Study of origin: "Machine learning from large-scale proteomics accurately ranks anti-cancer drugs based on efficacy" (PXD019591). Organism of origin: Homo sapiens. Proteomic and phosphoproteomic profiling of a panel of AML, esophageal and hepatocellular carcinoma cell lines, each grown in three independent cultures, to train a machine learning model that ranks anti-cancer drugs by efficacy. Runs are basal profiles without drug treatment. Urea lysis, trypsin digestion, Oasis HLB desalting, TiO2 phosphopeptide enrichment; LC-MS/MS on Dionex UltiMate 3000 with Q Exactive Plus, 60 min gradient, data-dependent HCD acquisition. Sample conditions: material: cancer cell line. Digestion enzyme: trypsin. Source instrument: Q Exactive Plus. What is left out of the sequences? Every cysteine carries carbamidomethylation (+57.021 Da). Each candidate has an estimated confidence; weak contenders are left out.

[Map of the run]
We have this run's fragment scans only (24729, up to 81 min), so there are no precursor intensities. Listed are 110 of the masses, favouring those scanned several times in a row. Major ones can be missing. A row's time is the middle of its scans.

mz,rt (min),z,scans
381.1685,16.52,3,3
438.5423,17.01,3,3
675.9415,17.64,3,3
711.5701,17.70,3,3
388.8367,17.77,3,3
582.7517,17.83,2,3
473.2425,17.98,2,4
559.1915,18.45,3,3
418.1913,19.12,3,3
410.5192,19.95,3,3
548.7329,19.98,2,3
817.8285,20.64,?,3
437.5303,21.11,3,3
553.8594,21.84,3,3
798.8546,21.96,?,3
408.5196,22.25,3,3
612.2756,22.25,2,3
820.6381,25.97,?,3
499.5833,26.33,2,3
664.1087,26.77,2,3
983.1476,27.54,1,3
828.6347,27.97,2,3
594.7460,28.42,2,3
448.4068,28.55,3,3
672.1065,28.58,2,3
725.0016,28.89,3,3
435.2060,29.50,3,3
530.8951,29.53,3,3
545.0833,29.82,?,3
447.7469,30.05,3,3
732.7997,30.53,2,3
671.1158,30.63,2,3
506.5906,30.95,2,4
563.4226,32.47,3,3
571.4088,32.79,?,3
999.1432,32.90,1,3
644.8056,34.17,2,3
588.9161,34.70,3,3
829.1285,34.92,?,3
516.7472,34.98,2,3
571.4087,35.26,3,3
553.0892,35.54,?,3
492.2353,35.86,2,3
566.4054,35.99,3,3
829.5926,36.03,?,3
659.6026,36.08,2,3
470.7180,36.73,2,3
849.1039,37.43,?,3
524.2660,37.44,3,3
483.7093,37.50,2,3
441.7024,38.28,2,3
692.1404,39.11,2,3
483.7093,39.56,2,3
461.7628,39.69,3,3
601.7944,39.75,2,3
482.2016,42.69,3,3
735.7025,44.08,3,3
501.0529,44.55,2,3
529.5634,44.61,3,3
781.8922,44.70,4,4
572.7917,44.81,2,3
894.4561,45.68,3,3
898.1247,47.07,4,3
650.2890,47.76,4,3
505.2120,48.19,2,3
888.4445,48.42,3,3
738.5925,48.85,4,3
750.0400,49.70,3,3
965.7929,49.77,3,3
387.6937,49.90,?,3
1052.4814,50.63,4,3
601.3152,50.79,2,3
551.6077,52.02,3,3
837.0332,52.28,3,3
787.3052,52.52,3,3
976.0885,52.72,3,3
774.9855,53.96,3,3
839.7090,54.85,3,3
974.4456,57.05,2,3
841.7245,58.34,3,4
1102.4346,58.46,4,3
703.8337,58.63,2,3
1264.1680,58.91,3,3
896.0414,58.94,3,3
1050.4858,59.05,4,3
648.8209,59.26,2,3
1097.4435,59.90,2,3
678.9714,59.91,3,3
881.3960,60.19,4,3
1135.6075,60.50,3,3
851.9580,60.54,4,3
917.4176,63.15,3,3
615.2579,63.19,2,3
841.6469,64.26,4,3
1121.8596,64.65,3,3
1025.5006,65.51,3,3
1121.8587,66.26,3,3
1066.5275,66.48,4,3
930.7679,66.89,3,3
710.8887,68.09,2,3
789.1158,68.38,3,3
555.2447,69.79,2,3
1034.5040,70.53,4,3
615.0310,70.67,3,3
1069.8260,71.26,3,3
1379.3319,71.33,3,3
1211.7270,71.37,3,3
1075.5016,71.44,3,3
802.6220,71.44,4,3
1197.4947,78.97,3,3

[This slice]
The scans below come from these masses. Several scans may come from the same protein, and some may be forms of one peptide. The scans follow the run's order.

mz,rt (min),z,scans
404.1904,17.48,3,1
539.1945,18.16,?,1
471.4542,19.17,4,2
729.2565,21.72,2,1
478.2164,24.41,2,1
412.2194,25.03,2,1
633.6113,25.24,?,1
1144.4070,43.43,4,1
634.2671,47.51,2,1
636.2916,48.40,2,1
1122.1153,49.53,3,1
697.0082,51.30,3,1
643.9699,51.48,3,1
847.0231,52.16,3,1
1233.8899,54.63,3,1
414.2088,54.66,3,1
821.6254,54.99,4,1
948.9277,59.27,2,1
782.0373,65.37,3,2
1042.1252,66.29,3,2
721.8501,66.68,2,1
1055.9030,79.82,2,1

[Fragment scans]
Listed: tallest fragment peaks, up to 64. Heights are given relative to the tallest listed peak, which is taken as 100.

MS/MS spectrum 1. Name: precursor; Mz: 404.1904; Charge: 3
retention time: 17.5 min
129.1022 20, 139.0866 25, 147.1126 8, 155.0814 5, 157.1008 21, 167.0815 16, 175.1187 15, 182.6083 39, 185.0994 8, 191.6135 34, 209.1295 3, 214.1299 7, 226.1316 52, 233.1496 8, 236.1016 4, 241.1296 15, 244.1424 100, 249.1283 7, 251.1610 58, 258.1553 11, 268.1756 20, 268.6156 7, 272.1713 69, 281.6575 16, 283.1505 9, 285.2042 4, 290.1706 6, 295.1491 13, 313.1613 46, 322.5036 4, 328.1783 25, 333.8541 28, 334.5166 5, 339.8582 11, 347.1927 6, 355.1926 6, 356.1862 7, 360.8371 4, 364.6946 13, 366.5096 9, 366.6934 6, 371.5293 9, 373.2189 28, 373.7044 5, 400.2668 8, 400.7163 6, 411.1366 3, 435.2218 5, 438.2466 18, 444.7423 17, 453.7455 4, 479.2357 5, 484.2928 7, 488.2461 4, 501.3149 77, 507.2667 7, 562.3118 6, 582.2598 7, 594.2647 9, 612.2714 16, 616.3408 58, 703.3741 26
Interpretation: RSS(ph)PSDTRPK (80%); alternatively RS(ph)SPSDTRPK (20%)
These differ only in where the modification sits.
Fragments explained for the leading candidate: 244.1424 [b2] | 501.3149 [y4] | 616.3408 [y5] | 251.1610 [y4(2+)] | 226.1316 [b2-H2O] | 313.1613 [b3-H3PO4] | 703.3741 [y6] | 129.1022 [y1-H2O] | 612.2714 [b6-H3PO4] | 258.1553 [int TR] | 371.5293 [parent-H3PO4(3+)] | 400.2668 [y3] | 147.1126 [y1] | 484.2928 [y4-NH3] | 249.1283 [b5-H3PO4(2+)] | 400.7163 [y7(2+)] | 411.1366 [b3]

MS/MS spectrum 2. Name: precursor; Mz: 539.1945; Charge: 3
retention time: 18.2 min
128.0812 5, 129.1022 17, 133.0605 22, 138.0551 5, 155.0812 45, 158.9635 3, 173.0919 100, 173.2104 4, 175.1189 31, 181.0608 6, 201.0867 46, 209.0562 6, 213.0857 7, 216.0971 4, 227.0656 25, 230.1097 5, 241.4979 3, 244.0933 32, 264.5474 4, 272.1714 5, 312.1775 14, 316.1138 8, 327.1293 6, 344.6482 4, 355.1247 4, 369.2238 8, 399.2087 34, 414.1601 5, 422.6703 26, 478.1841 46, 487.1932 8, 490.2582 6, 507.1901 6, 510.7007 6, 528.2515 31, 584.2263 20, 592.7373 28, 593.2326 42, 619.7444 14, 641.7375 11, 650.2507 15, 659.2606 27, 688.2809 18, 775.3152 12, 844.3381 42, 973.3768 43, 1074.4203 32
Interpretation: AEDQTES(ph)SCESHR (90%); alternatively AEDQTESS(ph)CESHR (5%)
These differ only in where the modification sits.
Fragments explained for the leading candidate: 173.0919 [a2] | 201.0867 [b2] | 973.3768 [y8-H3PO4] | 844.3381 [y7-H3PO4] | 399.2087 [y3] | 1074.4203 [y9-H3PO4] | 244.0933 [int DQ] | 175.1189 [y1] | 528.2515 [y4] | 659.2606 [y11-H3PO4(2+)] | 422.6703 [y7-H3PO4(2+)] | 688.2809 [y5] | 312.1775 [y2] | 775.3152 [y6] | 487.1932 [y8-H3PO4(2+)] | 316.1138 [b3] | 344.6482 [y5(2+)] | 216.0971 [int DQ-CO]

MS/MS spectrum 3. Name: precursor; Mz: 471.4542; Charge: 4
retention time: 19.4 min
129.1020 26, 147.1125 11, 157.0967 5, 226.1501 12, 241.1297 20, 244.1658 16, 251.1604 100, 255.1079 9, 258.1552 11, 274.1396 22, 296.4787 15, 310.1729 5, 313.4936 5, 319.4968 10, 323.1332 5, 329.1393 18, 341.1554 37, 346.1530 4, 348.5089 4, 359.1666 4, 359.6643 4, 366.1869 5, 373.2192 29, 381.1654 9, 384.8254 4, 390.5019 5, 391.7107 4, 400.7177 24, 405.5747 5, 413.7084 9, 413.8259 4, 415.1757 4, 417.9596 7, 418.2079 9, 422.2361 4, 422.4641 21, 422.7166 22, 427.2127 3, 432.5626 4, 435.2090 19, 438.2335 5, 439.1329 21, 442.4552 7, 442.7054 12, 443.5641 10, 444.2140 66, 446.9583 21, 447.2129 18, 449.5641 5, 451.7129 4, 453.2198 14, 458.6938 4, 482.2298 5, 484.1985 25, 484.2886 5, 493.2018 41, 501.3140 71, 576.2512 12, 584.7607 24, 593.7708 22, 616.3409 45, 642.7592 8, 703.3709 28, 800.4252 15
Interpretation: DRS(ph)PHRSS(ph)PSDTRPK (90%); alternatively DRS(ph)PHRS(ph)SPSDTRPK (10%)
These differ only in where the modification sits.
Fragments explained for the leading candidate: 251.1604 [y4(2+)] | 501.3140 [y4] | 616.3409 [y5] | 493.2018 [b8-H3PO4(2+)] | 341.1554 [b3-H3PO4] | 703.3709 [y6] | 129.1020 [y1-H2O] | 400.7177 [y7(2+)] | 439.1329 [b3] | 446.9583 [parent-H3PO4(4+)] | 447.2129 [parent-H3PO4(4+)+i] | 244.1658 [y2] | 800.4252 [y7] | 147.1125 [y1] | 258.1552 [int TR] | 255.1079 [b2-NH3] | 642.7592 [b11-H3PO4(2+)] | 366.1869 [b6-H3PO4(2+)] | 482.2298 [y12(3+)] | 484.2886 [y4-NH3] | 458.6938 [b7(2+)] | 391.7107 [y7-H2O(2+)] | 415.1757 [b6(2+)]

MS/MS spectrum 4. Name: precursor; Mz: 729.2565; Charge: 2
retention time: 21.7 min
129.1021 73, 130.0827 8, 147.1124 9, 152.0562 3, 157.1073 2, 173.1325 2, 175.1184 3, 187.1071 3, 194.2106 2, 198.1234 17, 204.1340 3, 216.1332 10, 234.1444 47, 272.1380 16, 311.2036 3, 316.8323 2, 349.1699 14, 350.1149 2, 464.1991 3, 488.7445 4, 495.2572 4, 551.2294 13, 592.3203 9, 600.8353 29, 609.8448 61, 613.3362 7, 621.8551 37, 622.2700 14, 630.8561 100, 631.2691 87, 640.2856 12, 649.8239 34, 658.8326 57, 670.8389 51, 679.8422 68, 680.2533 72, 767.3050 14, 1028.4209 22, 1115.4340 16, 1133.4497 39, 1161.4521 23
Interpretation: KS(ph)LS(ph)DSESDDSK (98%)
Peaks accounted for: 129.1021 [y1-H2O] | 234.1444 [y2] | 198.1234 [b2-H3PO4] | 349.1699 [y3] | 767.3050 [y7] | 551.2294 [y5] | 216.1332 [y2-H2O] | 147.1124 [y1] | 464.1991 [y4] | 311.2036 [b3-H3PO4]

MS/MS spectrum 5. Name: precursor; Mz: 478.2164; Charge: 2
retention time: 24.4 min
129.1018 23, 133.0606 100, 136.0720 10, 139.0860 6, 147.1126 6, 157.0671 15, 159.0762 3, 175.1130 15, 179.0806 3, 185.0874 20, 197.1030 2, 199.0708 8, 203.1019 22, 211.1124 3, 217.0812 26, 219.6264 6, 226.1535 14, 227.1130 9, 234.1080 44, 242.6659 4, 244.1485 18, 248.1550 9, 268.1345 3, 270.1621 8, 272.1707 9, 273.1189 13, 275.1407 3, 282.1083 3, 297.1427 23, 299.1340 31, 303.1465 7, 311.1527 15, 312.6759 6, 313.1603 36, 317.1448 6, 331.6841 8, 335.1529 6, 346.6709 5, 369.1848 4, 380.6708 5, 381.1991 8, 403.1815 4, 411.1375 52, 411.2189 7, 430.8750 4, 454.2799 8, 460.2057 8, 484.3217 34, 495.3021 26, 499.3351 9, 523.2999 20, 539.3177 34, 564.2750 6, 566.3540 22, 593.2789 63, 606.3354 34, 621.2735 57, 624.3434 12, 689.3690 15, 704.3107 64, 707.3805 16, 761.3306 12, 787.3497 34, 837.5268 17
Interpretation: SRS(ph)PITTN (95%)
Peaks accounted for: 133.0606 [y1] | 704.3107 [b6-H2O] | 593.2789 [a5] | 621.2735 [b5] | 411.1375 [b3] | 234.1080 [y2] | 313.1603 [b3-H3PO4] | 217.0812 [y2-NH3] | 523.2999 [b5-H3PO4] | 624.3434 [b6-H3PO4] | 227.1130 [b2-NH3] | 335.1529 [y3] | 317.1448 [y3-H2O] | 312.6759 [b6-H3PO4(2+)] | 403.1815 [b7-H2O(2+)]

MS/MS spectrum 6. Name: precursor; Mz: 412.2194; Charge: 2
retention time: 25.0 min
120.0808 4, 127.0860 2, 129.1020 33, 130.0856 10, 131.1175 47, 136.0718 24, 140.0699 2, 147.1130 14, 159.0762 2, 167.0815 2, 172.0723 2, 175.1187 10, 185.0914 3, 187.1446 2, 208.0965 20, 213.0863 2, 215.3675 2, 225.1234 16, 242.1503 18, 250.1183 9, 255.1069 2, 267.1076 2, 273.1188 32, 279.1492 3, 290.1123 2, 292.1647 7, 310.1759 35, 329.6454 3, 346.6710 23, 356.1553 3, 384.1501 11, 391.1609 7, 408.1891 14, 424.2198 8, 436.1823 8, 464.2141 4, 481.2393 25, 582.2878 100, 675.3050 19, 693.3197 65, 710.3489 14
Interpretation: LQTGNYK (99%)
Peaks accounted for: 582.2878 [y5] | 693.3197 [y6-NH3] | 310.1759 [y2] | 129.1020 [y1-H2O] | 273.1188 [int TGN] | 481.2393 [y4] | 346.6710 [y6-H2O(2+)] | 242.1503 [b2] | 225.1234 [b2-NH3] | 710.3489 [y6] | 147.1130 [y1] | 130.0856 [y1-NH3] | 436.1823 [int TGNY] | 424.2198 [y3] | 292.1647 [y2-H2O] | 464.2141 [y4-NH3] | 255.1069 [int TGN-H2O] | 159.0762 [int TG] | 172.0723 [int GN]

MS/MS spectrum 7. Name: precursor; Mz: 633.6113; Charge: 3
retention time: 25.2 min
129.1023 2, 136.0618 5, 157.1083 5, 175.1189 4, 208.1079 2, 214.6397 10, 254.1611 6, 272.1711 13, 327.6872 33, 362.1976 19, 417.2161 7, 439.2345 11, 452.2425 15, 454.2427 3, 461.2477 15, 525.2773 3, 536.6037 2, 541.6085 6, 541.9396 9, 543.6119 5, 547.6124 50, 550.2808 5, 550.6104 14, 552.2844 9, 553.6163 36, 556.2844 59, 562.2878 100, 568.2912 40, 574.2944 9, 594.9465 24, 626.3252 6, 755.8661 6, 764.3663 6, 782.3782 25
Interpretation: RPAEATSS(ph)PTS(ph)PERPR (80%); alternatively RPAEATS(ph)SPTS(ph)PERPR (10%)
These differ only in where the modification sits.
Fragments explained for the leading candidate: 327.6872 [y5(2+)] | 782.3782 [b8-H3PO4] | 362.1976 [y6-H3PO4(2+)] | 461.2477 [y8-H3PO4(2+)] | 272.1711 [y2] | 214.6397 [y3(2+)] | 626.3252 [b6] | 254.1611 [b2] | 157.1083 [y1-H2O] | 175.1189 [y1] | 525.2773 [b5] | 454.2427 [b4]

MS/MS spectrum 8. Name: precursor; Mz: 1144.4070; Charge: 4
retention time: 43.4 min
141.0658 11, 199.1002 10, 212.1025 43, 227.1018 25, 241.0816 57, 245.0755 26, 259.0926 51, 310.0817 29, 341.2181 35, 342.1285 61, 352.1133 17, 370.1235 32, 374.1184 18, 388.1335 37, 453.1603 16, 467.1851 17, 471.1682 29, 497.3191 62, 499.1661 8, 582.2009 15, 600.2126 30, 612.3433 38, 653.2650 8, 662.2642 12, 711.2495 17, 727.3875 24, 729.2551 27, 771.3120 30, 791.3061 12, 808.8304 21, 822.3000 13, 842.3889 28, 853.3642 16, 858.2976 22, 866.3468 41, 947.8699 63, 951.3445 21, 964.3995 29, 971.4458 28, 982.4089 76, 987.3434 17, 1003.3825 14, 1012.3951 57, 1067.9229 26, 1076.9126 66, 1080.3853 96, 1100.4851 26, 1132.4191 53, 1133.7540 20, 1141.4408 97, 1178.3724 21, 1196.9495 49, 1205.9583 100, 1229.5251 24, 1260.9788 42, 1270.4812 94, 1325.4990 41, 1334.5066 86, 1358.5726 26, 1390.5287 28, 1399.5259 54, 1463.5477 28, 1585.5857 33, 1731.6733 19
Interpretation: S(ph)AAGS(ph)EKEEEPEDEEEEEEEEEYDEEEEEEDDDRPPK (99%)
Peaks accounted for: 1205.9583 [y19(2+)] | 1141.4408 [y18(2+)] | 1080.3853 [b10-H3PO4] | 1270.4812 [y20(2+)] | 1076.9126 [y17(2+)] | 947.8699 [y15(2+)] | 497.3191 [y4] | 342.1285 [int PED] | 241.0816 [int EE-H2O] | 1012.3951 [y16(2+)] | 1399.5259 [y22(2+)] | 1132.4191 [y18-H2O(2+)] | 259.0926 [int EE] | 1196.9495 [y19-H2O(2+)] | 212.1025 [b3-H3PO4] | 866.3468 [y14(2+)] | 612.3433 [y5] | 388.1335 [int EEE] | 341.2181 [y3] | 370.1235 [int EEE-H2O] | 600.2126 [int PEDEE] | 310.0817 [b3] | 471.1682 [int EPED] | 971.4458 [y8] | 1390.5287 [y22-H2O(2+)] | 842.3889 [y7] | 729.2551 [int PEDEEE] | 1067.9229 [y17-H2O(2+)] | 1358.5726 [y11] | 245.0755 [int ED] | 1100.4851 [y9] | 227.1018 [int EP] | 1229.5251 [y10] | 1178.3724 [b10] | 808.8304 [y13(2+)] | 951.3445 [b9-H3PO4] | 1731.6733 [y14] | 374.1184 [int EDE] | 711.2495 [b13-H3PO4(2+)] | 1003.3825 [y16-H2O(2+)] | 822.3000 [b8-H3PO4] | 141.0658 [b2-H3PO4]

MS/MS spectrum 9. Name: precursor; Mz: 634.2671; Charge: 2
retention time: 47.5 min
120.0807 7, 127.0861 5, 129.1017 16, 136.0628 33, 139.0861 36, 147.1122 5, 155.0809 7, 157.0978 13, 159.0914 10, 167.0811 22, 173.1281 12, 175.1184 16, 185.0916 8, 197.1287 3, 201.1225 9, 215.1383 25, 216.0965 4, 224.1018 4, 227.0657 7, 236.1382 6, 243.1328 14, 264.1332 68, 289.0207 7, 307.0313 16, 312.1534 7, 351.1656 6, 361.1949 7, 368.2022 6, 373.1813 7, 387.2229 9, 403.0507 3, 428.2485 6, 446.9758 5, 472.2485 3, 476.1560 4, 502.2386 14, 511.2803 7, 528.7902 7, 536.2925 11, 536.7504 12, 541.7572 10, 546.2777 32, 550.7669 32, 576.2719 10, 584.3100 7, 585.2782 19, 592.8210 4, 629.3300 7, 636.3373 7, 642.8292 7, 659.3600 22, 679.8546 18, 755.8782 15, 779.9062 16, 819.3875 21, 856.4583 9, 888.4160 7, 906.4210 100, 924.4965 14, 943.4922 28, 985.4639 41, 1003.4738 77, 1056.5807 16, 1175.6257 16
Interpretation: S(ph)PPSCIGQWR (99%)
Peaks accounted for: 906.4210 [y7] | 1003.4738 [y8] | 264.1332 [b3-H3PO4] | 985.4639 [y8-H2O] | 546.2777 [y4] | 550.7669 [y9(2+)] | 167.0811 [b2-H3PO4] | 659.3600 [y5] | 819.3875 [y6] | 585.2782 [parent-H3PO4(2+)] | 175.1184 [y1] | 502.2386 [y8(2+)] | 157.0978 [int PS-CO] | 159.0914 [immonium W] | 541.7572 [y9-H2O(2+)] | 185.0916 [int PS] | 888.4160 [y7-H2O] | 361.1949 [y2] | 351.1656 [b4-H3PO4]

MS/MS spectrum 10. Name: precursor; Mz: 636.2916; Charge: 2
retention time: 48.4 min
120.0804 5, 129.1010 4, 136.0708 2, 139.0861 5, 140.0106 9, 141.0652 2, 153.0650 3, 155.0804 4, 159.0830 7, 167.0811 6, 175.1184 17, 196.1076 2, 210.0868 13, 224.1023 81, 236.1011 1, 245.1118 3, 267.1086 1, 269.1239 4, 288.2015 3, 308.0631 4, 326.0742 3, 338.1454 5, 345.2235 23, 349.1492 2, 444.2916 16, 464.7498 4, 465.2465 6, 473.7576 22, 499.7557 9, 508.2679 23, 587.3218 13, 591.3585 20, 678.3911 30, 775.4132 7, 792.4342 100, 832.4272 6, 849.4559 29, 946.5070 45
Interpretation: ASS(ph)PGNSFVGLR (90%); alternatively AS(ph)SPGNSFVGLR (5%)
These differ only in where the modification sits.
Fragments explained for the leading candidate: 792.4342 [y7] | 946.5070 [y9] | 678.3911 [y6] | 849.4559 [y8] | 345.2235 [y3] | 508.2679 [y10-H3PO4(2+)] | 473.7576 [y9(2+)] | 591.3585 [y5] | 175.1184 [y1] | 444.2916 [y4] | 775.4132 [y7-NH3] | 465.2465 [y9-NH3(2+)] | 832.4272 [y8-NH3] | 120.0804 [immonium F] | 308.0631 [b3-H2O] | 155.0804 [int PG] | 269.1239 [int PGN] | 464.7498 [y9-H2O(2+)] | 326.0742 [b3] | 288.2015 [y2] | 349.1492 [int NSF] | 141.0652 [b2-H2O]

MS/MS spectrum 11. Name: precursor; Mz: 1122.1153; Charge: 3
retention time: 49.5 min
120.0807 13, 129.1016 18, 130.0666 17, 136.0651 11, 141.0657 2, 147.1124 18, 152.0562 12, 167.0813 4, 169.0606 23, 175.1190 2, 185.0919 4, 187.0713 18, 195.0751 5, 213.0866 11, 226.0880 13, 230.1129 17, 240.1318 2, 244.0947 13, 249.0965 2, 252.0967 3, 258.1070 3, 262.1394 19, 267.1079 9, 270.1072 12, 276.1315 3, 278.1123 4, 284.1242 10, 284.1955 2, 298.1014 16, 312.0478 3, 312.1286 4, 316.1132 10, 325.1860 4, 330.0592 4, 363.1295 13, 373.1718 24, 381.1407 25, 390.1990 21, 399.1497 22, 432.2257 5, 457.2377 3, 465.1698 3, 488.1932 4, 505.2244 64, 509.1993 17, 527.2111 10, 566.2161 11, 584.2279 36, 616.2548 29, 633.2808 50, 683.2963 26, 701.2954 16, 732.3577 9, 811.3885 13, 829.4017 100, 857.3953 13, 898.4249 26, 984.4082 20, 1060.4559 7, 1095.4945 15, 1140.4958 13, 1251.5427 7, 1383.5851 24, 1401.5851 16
Interpretation: EGETQGVAFEHESPADFQNS(ph)QS(ph)PVQDQDK (85%)
Peaks accounted for: 829.4017 [y7] | 505.2244 [y4] | 633.2808 [y5] | 584.2279 [b6-H2O] | 616.2548 [y5-NH3] | 683.2963 [b7-H2O] | 898.4249 [y8-H3PO4] | 373.1718 [y3-NH3] | 1383.5851 [b13-H2O] | 169.0606 [b2-H2O] | 399.1497 [b4-H2O] | 390.1990 [y3] | 262.1394 [y2] | 147.1124 [y1] | 129.1016 [y1-H2O] | 187.0713 [b2] | 230.1129 [int TQ] | 298.1014 [b3-H2O] | 1401.5851 [b13] | 701.2954 [b13(2+)] | 120.0807 [immonium F] | 811.3885 [y7-H2O] | 527.2111 [b5-H2O] | 316.1132 [b3] | 284.1242 [int PAD] | 267.1079 [int EH] | 732.3577 [y6] | 167.0813 [int SP-H2O] | 325.1860 [int PVQ] | 488.1932 [y4-NH3] | 185.0919 [int SP] | 276.1315 [int FQ] | 249.0965 [int EH-H2O]

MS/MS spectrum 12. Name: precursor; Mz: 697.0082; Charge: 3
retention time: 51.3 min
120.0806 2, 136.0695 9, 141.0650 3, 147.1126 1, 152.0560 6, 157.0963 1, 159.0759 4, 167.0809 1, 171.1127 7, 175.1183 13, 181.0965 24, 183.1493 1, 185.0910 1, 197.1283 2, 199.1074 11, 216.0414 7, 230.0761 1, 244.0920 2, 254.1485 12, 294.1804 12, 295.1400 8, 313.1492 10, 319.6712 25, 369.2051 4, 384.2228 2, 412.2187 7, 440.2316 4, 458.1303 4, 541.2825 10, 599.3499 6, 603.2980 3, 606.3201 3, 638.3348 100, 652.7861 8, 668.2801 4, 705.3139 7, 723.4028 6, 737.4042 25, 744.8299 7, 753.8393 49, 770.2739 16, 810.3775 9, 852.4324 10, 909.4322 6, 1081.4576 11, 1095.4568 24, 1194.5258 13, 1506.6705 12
Interpretation: ASLPTLPSQVY(ph)DVPTQHR (99%)
Peaks accounted for: 638.3348 [y5] | 753.8393 [y12(2+)] | 737.4042 [y6] | 319.6712 [y5(2+)] | 1095.4568 [y8] | 181.0965 [int PT-H2O] | 770.2739 [int PSQVY(ph)D] | 1194.5258 [y9] | 175.1183 [y1] | 254.1485 [b3-H2O] | 1506.6705 [y12] | 199.1074 [int PT] | 852.4324 [y7] | 541.2825 [y4] | 313.1492 [int PSQ] | 810.3775 [y13(2+)] | 652.7861 [y10-H2O(2+)] | 295.1400 [int PSQ-H2O] | 171.1127 [int PT-CO] | 744.8299 [y12-H2O(2+)] | 216.0414 [immonium Y(ph)] | 705.3139 [y11(2+)] | 412.2187 [int PSQV] | 909.4322 [y15(2+)] | 458.1303 [int VY(ph)D] | 440.2316 [y3] | 159.0759 [b2] | 369.2051 [y6(2+)] | 141.0650 [b2-H2O] | 197.1283 [int VP] | 185.0910 [int PS] | 167.0809 [int PS-H2O] | 157.0963 [int PS-CO]

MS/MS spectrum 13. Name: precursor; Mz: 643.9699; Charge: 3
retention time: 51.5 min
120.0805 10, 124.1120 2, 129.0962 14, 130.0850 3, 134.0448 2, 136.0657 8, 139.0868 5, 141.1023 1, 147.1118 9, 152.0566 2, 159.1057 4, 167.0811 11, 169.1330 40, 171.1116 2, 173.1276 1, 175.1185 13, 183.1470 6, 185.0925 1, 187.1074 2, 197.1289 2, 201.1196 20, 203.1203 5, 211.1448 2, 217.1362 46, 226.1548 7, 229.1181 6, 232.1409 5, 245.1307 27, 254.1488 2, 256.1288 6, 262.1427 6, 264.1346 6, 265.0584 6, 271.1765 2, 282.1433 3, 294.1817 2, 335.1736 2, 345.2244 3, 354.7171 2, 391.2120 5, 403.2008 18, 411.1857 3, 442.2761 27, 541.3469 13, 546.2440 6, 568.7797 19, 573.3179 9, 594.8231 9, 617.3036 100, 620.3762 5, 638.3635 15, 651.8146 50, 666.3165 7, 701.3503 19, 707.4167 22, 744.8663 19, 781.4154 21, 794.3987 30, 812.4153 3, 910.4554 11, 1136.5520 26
Interpretation: IMVSVS(ph)PPEEHAMPIGR (99%)
Peaks accounted for: 617.3036 [y11(2+)] | 651.8146 [y12-H3PO4(2+)] | 217.1362 [a2] | 794.3987 [y15-H3PO4(2+)] | 245.1307 [b2] | 442.2761 [y4] | 1136.5520 [y10] | 781.4154 [y7] | 568.7797 [y10(2+)] | 744.8663 [y14-H3PO4(2+)] | 701.3503 [y13-H3PO4(2+)] | 175.1185 [y1] | 910.4554 [y8] | 573.3179 [y5] | 265.0584 [int S(ph)P] | 391.2120 [y7(2+)] | 232.1409 [y2] | 345.2244 [y3] | 187.1074 [int VS] | 171.1116 [int IG] | 211.1448 [int PI]

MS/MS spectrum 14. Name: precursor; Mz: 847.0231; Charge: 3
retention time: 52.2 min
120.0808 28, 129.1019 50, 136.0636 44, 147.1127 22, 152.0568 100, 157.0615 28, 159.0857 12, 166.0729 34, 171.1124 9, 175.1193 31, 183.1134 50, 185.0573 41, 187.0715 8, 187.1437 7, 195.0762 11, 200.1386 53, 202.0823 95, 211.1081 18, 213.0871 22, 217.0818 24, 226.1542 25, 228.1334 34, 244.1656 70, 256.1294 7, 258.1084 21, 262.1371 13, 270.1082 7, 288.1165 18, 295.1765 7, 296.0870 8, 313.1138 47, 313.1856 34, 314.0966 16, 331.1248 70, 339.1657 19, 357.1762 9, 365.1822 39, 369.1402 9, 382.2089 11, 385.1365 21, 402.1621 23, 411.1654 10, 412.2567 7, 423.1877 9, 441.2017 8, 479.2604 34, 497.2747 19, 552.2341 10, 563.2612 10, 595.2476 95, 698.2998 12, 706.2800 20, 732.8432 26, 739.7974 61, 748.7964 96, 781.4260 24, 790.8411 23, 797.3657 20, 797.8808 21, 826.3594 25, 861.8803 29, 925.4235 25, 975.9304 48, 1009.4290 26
Interpretation: NSEAADLEESFNEHELEPSS(ph)PK (90%)
Peaks accounted for: 595.2476 [y5] | 202.0823 [b2] | 244.1656 [y2] | 331.1248 [b3] | 129.1019 [y1-H2O] | 313.1138 [b3-H2O] | 185.0573 [b2-NH3] | 313.1856 [y3-H3PO4] | 120.0808 [immonium F] | 226.1542 [y2-H2O] | 790.8411 [y13(2+)] | 402.1621 [b4] | 147.1127 [y1] | 258.1084 [int AAD] | 385.1365 [b4-NH3] | 706.2800 [y6-H2O] | 497.2747 [y5-H3PO4] | 288.1165 [int SEA] | 314.0966 [b3-NH3] | 411.1654 [y3] | 270.1082 [int SEA-H2O]

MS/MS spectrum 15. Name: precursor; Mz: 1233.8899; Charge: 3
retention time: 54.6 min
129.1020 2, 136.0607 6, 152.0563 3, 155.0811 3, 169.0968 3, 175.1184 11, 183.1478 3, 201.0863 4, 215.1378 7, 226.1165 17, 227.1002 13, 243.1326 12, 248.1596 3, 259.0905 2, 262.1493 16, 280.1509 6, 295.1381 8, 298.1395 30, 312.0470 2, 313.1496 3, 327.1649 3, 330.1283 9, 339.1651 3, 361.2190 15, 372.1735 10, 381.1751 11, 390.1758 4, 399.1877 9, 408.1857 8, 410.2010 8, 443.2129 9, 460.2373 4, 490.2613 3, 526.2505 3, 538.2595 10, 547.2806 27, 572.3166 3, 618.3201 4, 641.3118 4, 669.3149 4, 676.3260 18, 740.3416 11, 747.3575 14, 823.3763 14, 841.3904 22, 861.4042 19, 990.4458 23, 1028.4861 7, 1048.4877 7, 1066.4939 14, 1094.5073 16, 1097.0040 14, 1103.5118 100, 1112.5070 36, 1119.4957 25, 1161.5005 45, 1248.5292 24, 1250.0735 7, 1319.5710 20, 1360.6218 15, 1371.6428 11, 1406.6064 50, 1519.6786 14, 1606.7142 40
Interpretation: IEEAPEATPQPSQPGPSS(ph)PISLSAEEENAEGEVSR (80%); alternatively IEEAPEATPQPSQPGPS(ph)SPISLSAEEENAEGEVSR (20%)
These differ only in where the modification sits.
Fragments explained for the leading candidate: 1406.6064 [y13] | 1161.5005 [y22(2+)] | 1606.7142 [y15] | 1112.5070 [y22-H3PO4(2+)] | 298.1395 [int EAP] | 547.2806 [y5] | 1119.4957 [y10] | 1248.5292 [y11] | 990.4458 [y9] | 841.3904 [b8] | 1319.5710 [y12] | 861.4042 [y8] | 676.3260 [y6] | 226.1165 [int PQ] | 262.1493 [y2] | 361.2190 [y3] | 1360.6218 [b13-H2O] | 1519.6786 [y14] | 823.3763 [b8-H2O] | 1066.4939 [b10] | 747.3575 [y7] | 227.1002 [int PE] | 243.1326 [b2] | 175.1184 [y1] | 740.3416 [b7] | 372.1735 [b3] | 538.2595 [int PQPSQ] | 443.2129 [b4] | 399.1877 [int PEAT] | 330.1283 [int EEA] | 295.1381 [int QPS-H2O] | 410.2010 [int PQPS] | 215.1378 [a2] | 1048.4877 [b10-H2O] | 669.3149 [b6] | 641.3118 [a6] | 201.0863 [int EA] | 155.0811 [int PG] | 169.0968 [int AP] | 313.1496 [int QPS] | 327.1649 [int TPQ] | 339.1651 [int PGPS] | 490.2613 [y4] | 259.0905 [int EE]

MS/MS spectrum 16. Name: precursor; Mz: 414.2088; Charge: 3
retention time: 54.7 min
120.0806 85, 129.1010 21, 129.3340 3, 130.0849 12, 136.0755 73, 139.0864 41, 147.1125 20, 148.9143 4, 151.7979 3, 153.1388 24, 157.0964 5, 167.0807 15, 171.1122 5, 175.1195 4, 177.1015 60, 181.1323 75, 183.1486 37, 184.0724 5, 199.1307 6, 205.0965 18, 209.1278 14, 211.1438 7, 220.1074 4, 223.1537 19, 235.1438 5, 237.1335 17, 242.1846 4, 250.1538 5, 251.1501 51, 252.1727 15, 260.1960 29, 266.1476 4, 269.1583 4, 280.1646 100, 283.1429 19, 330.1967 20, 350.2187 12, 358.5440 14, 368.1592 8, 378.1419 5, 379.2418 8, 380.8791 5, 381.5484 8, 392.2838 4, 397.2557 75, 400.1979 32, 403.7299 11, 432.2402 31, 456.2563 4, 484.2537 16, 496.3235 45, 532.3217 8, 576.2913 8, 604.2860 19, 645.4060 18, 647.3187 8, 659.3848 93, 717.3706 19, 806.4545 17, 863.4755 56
Interpretation: S(ph)PLGFYVHLK (99%)
Peaks accounted for: 280.1646 [b3-H3PO4] | 659.3848 [y5] | 120.0806 [immonium F] | 397.2557 [y3] | 136.0755 [immonium Y] | 177.1015 [int GF-CO] | 863.4755 [y7] | 251.1501 [int HL] | 496.3235 [y4] | 183.1486 [int PL-CO] | 400.1979 [int YVH] | 432.2402 [y7(2+)] | 260.1960 [y2] | 129.1010 [y1-H2O] | 330.1967 [y5(2+)] | 147.1125 [y1] | 223.1537 [int HL-CO] | 205.0965 [int GF] | 806.4545 [y6] | 237.1335 [int VH] | 484.2537 [b5-H3PO4] | 167.0807 [b2-H3PO4] | 358.5440 [y9(3+)] | 130.0849 [y1-NH3] | 350.2187 [int VHL] | 403.7299 [y6(2+)] | 381.5484 [parent-H3PO4(3+)] | 647.3187 [b6-H3PO4] | 368.1592 [int GFY] | 379.2418 [y3-H2O] | 211.1438 [int PL] | 199.1307 [y3(2+)] | 171.1122 [int LG] | 378.1419 [b3] | 242.1846 [y2-H2O]

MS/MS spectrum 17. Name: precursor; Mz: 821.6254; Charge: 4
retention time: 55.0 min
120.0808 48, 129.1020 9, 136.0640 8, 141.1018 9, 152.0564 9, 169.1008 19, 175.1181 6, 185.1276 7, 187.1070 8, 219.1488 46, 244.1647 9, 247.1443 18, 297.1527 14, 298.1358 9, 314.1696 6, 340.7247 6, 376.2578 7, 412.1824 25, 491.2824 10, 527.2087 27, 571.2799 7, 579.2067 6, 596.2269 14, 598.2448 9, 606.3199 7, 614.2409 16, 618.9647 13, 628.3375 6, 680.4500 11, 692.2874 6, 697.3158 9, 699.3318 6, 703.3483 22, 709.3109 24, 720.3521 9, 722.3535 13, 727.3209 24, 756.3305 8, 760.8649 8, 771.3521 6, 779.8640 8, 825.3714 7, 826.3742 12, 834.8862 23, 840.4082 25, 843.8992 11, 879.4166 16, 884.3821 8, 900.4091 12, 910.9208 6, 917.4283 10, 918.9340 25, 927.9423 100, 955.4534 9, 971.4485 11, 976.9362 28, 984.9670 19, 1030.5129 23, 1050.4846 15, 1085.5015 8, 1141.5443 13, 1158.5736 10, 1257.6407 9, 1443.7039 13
Interpretation: FVPAENDSILMNPAQDGEVQLS(ph)QNDDKTK (99%)
Peaks accounted for: 927.9423 [y17-H3PO4(2+)] | 120.0808 [immonium F] | 219.1488 [a2] | 976.9362 [y17(2+)] | 527.2087 [int PAEND] | 412.1824 [int PAEN] | 1030.5129 [y9-H3PO4] | 984.9670 [y18-H3PO4(2+)] | 247.1443 [b2] | 879.4166 [y16-H3PO4(2+)] | 614.2409 [int PAENDS] | 1050.4846 [y19-H3PO4(2+)] | 1443.7039 [y13-H3PO4] | 722.3535 [y13-H3PO4(2+)] | 843.8992 [y15-H3PO4(2+)] | 1158.5736 [y10-H3PO4] | 491.2824 [y4] | 917.4283 [y8-H3PO4] | 598.2448 [int PAQDGE] | 720.3521 [y6] | 1257.6407 [y11-H3PO4] | 129.1020 [y1-H2O] | 955.4534 [b9-H2O] | 779.8640 [y14-H3PO4(2+)] | 884.3821 [y15-NH3(2+)] | 756.3305 [b7-NH3] | 606.3199 [y5] | 376.2578 [y3] | 771.3521 [y13(2+)]

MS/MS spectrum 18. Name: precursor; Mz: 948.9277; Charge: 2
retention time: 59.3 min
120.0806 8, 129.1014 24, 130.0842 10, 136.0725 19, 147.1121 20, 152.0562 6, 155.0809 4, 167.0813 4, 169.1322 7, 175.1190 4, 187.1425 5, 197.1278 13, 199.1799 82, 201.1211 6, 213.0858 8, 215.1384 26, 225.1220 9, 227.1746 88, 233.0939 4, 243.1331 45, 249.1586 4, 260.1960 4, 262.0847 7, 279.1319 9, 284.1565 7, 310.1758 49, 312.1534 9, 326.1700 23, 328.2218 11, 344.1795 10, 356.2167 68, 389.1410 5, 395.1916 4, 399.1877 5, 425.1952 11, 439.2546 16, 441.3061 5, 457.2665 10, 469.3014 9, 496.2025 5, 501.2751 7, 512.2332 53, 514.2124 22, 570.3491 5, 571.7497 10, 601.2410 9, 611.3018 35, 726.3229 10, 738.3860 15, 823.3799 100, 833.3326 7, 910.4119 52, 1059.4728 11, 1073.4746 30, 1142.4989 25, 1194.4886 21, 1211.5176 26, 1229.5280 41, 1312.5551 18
Interpretation: LLELTSS(ph)YSPDVSDYK (90%); alternatively LLELTS(ph)SYSPDVSDYK (5%)
These differ only in where the modification sits.
Fragments explained for the leading candidate: 823.3799 [y7] | 227.1746 [b2] | 199.1799 [a2] | 356.2167 [b3] | 512.2332 [y4] | 910.4119 [y8] | 310.1758 [y2] | 243.1331 [int LE] | 1229.5280 [y11-H3PO4] | 611.3018 [y5] | 1073.4746 [y9] | 215.1384 [int LT] | 1142.4989 [y10-H3PO4] | 129.1014 [y1-H2O] | 326.1700 [int ELT-H2O] | 514.2124 [int PDVSD] | 147.1121 [y1] | 197.1278 [int LT-H2O] | 328.2218 [a3] | 571.7497 [y10-H3PO4(2+)] | 457.2665 [int LELT] | 130.0842 [y1-NH3] | 726.3229 [y6] | 344.1795 [int ELT] | 469.3014 [b4] | 312.1534 [int PDV] | 225.1220 [int LE-H2O] | 213.0858 [int PD] | 570.3491 [b5] | 441.3061 [a4] | 399.1877 [int SPDV] | 187.1425 [int LT-CO]

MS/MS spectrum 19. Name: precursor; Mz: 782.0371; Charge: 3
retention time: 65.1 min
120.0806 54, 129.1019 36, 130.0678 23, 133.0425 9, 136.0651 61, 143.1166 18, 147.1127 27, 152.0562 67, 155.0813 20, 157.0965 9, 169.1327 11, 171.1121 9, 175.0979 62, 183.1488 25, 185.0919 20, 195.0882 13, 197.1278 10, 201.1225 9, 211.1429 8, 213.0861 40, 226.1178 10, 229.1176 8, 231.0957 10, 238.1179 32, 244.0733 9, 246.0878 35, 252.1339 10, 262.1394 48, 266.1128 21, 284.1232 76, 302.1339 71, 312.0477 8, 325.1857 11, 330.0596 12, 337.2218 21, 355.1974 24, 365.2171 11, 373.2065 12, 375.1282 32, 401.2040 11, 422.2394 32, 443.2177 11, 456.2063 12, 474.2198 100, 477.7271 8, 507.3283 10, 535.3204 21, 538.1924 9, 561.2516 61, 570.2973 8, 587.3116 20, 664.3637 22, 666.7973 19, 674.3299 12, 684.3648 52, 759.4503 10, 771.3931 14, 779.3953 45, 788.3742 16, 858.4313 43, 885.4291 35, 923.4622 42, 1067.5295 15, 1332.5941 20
Interpretation: ETAVPGPLGIEDIS(ph)PNLSPDDK (99%)
Peaks accounted for: 474.2198 [y4] | 284.1232 [b3-H2O] | 302.1339 [b3] | 561.2516 [y5] | 262.1394 [y2] | 923.4622 [y18-H3PO4(2+)] | 213.0861 [b2-H2O] | 129.1019 [y1-H2O] | 885.4291 [y8] | 422.2394 [int PGPLG] | 147.1127 [y1] | 535.3204 [int PGPLGI] | 788.3742 [y7] | 1067.5295 [y10-H3PO4] | 674.3299 [y6] | 456.2063 [y4-H2O] | 373.2065 [a4] | 365.2171 [int PGPL] | 401.2040 [b4] | 325.1857 [int PNL] | 443.2177 [y8(2+)] | 252.1339 [int PGP] | 231.0957 [b2] | 477.7271 [y9-H3PO4(2+)]

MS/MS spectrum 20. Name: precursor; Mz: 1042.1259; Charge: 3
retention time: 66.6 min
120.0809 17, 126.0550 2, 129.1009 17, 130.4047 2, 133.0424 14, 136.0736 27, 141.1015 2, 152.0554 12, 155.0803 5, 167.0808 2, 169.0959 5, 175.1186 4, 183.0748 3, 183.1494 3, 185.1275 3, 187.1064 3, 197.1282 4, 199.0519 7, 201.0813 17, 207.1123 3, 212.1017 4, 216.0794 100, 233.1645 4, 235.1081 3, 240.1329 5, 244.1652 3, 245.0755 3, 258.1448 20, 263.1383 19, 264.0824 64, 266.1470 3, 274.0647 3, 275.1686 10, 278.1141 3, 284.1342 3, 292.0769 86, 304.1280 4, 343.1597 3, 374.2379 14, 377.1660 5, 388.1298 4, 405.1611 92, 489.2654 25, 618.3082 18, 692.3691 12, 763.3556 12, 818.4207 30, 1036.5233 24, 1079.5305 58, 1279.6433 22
Interpretation: CMLFSSALVSSHS(ph)DNESLGGFSIEDVQK (20%); alternatively CMLFSSALVS(ph)SHSDNESLGGFSIEDVQK (20%); alternatively CMLFSSALVSS(ph)HSDNESLGGFSIEDVQK (20%); alternatively CMLFSS(ph)ALVSSHSDNESLGGFSIEDVQK (15%)
These differ only in where the modification sits.
Fragments explained for the leading candidate: 405.1611 [b3] | 292.0769 [b2] | 264.0824 [a2] | 1079.5305 [y10] | 818.4207 [y7] | 489.2654 [y4] | 1279.6433 [y12] | 258.1448 [y2-NH3] | 618.3082 [y5] | 120.0809 [immonium F] | 129.1009 [y1-H2O] | 133.0424 [a1] | 374.2379 [y3] | 275.1686 [y2] | 377.1660 [a3] | 169.0959 [int VS-H2O] | 343.1597 [int DVQ] | 235.1081 [int FS] | 207.1123 [int FS-CO] | 185.1275 [int AL] | 187.1064 [int VS] | 274.0647 [b2-H2O] | 245.0755 [int ED]

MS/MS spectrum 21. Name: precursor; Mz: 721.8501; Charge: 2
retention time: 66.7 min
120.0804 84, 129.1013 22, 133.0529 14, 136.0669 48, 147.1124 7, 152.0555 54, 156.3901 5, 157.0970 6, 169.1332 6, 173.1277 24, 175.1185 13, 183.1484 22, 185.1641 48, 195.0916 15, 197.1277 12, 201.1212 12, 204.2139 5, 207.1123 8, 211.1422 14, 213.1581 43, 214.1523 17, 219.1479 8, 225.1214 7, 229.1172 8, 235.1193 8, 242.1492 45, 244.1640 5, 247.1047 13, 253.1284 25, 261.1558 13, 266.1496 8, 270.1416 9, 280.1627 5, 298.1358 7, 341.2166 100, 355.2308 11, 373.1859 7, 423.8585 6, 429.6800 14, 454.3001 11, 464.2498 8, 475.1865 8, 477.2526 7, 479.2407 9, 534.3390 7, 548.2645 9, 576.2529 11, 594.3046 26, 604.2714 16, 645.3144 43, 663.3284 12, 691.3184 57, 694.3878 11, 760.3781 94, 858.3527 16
Interpretation: VIQLMPS(ph)PIMHP (99%)
Peaks accounted for: 341.2166 [b3] | 760.3781 [y7-H3PO4] | 185.1641 [a2] | 213.1581 [b2] | 594.3046 [y5] | 253.1284 [y2] | 858.3527 [y7] | 429.6800 [y7(2+)] | 663.3284 [y6-H3PO4] | 355.2308 [int IQL] | 454.3001 [b4] | 479.2407 [y4-H2O] | 235.1193 [y2-H2O] | 373.1859 [int QLM]

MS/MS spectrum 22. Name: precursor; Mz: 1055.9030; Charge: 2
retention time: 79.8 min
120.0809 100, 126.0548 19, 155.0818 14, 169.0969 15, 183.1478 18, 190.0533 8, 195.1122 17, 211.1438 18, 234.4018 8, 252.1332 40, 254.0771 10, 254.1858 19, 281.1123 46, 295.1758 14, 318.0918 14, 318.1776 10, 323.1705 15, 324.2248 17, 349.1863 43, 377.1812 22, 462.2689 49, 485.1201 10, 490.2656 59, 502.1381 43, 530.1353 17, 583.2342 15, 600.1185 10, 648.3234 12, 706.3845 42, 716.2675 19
Interpretation: no confident match

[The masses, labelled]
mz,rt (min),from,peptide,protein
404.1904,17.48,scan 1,RSS(ph)PSDTRPK (site uncertain),PHF6
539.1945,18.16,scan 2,AEDQTES(ph)SCESHR (site uncertain),MMTAG2
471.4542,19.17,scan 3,DRS(ph)PHRSS(ph)PSDTRPK (site uncertain),PHF6
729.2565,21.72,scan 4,KS(ph)LS(ph)DSESDDSK,CBX3
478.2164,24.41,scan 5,SRS(ph)PITTN,ETV6
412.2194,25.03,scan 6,LQTGNYK,LRPPRC
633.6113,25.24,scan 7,RPAEATSS(ph)PTS(ph)PERPR (site uncertain),MMTAG2
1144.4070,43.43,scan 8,S(ph)AAGS(ph)EKEEEPEDEEEEEEEEEYDEEEEEEDDDRPPK,SUPT5H
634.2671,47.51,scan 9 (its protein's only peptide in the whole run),S(ph)PPSCIGQWR,CMPK2 (rests on one peptide)
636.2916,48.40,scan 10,ASS(ph)PGNSFVGLR (site uncertain),TP53BP1
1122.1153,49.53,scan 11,EGETQGVAFEHESPADFQNS(ph)QS(ph)PVQDQDK,RBM6
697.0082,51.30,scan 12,ASLPTLPSQVY(ph)DVPTQHR,CASS4
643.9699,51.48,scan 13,IMVSVS(ph)PPEEHAMPIGR,ETV6
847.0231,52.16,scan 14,NSEAADLEESFNEHELEPSS(ph)PK,a variant or close relative of PHF6
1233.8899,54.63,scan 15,IEEAPEATPQPSQPGPSS(ph)PISLSAEEENAEGEVSR (site uncertain),SMARCAD1
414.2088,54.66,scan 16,S(ph)PLGFYVHLK,RBM12B
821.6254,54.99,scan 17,FVPAENDSILMNPAQDGEVQLS(ph)QNDDKTK,TP53BP1
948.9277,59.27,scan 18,LLELTSS(ph)YSPDVSDYK (site uncertain),COIL
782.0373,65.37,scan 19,ETAVPGPLGIEDIS(ph)PNLSPDDK,TP53BP1
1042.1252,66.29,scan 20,CMLFSSALVSSHS(ph)DNESLGGFSIEDVQK (only a guess),"PHF6, if the peptide is right"
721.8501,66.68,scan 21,VIQLMPS(ph)PIMHP,ETV6
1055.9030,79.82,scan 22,unassigned,-

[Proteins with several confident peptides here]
- Scans 1, 3 and 14: 3 peptides of PHD finger protein 6 (PHF6, Q8IWS0) or of its close relatives. Scan 20 may belong here too.
- Scans 2 and 7: 2 peptides of Multiple myeloma tumor-associated protein 2 (MMTAG2, Q9BU76). These scans cover residues 171-183 and 210-225 of its 263 residues.
- Scans 5, 13 and 21: 3 peptides of Transcription factor ETV6 (ETV6, P41212). These scans cover residues 182-189, 265-276 and 318-334 of its 452 residues.
- Scans 10, 17 and 19: 3 peptides of TP53-binding protein 1 (TP53BP1, Q12888). These scans cover residues 559-587, 1413-1434 and 1479-1490 of its 1972 residues.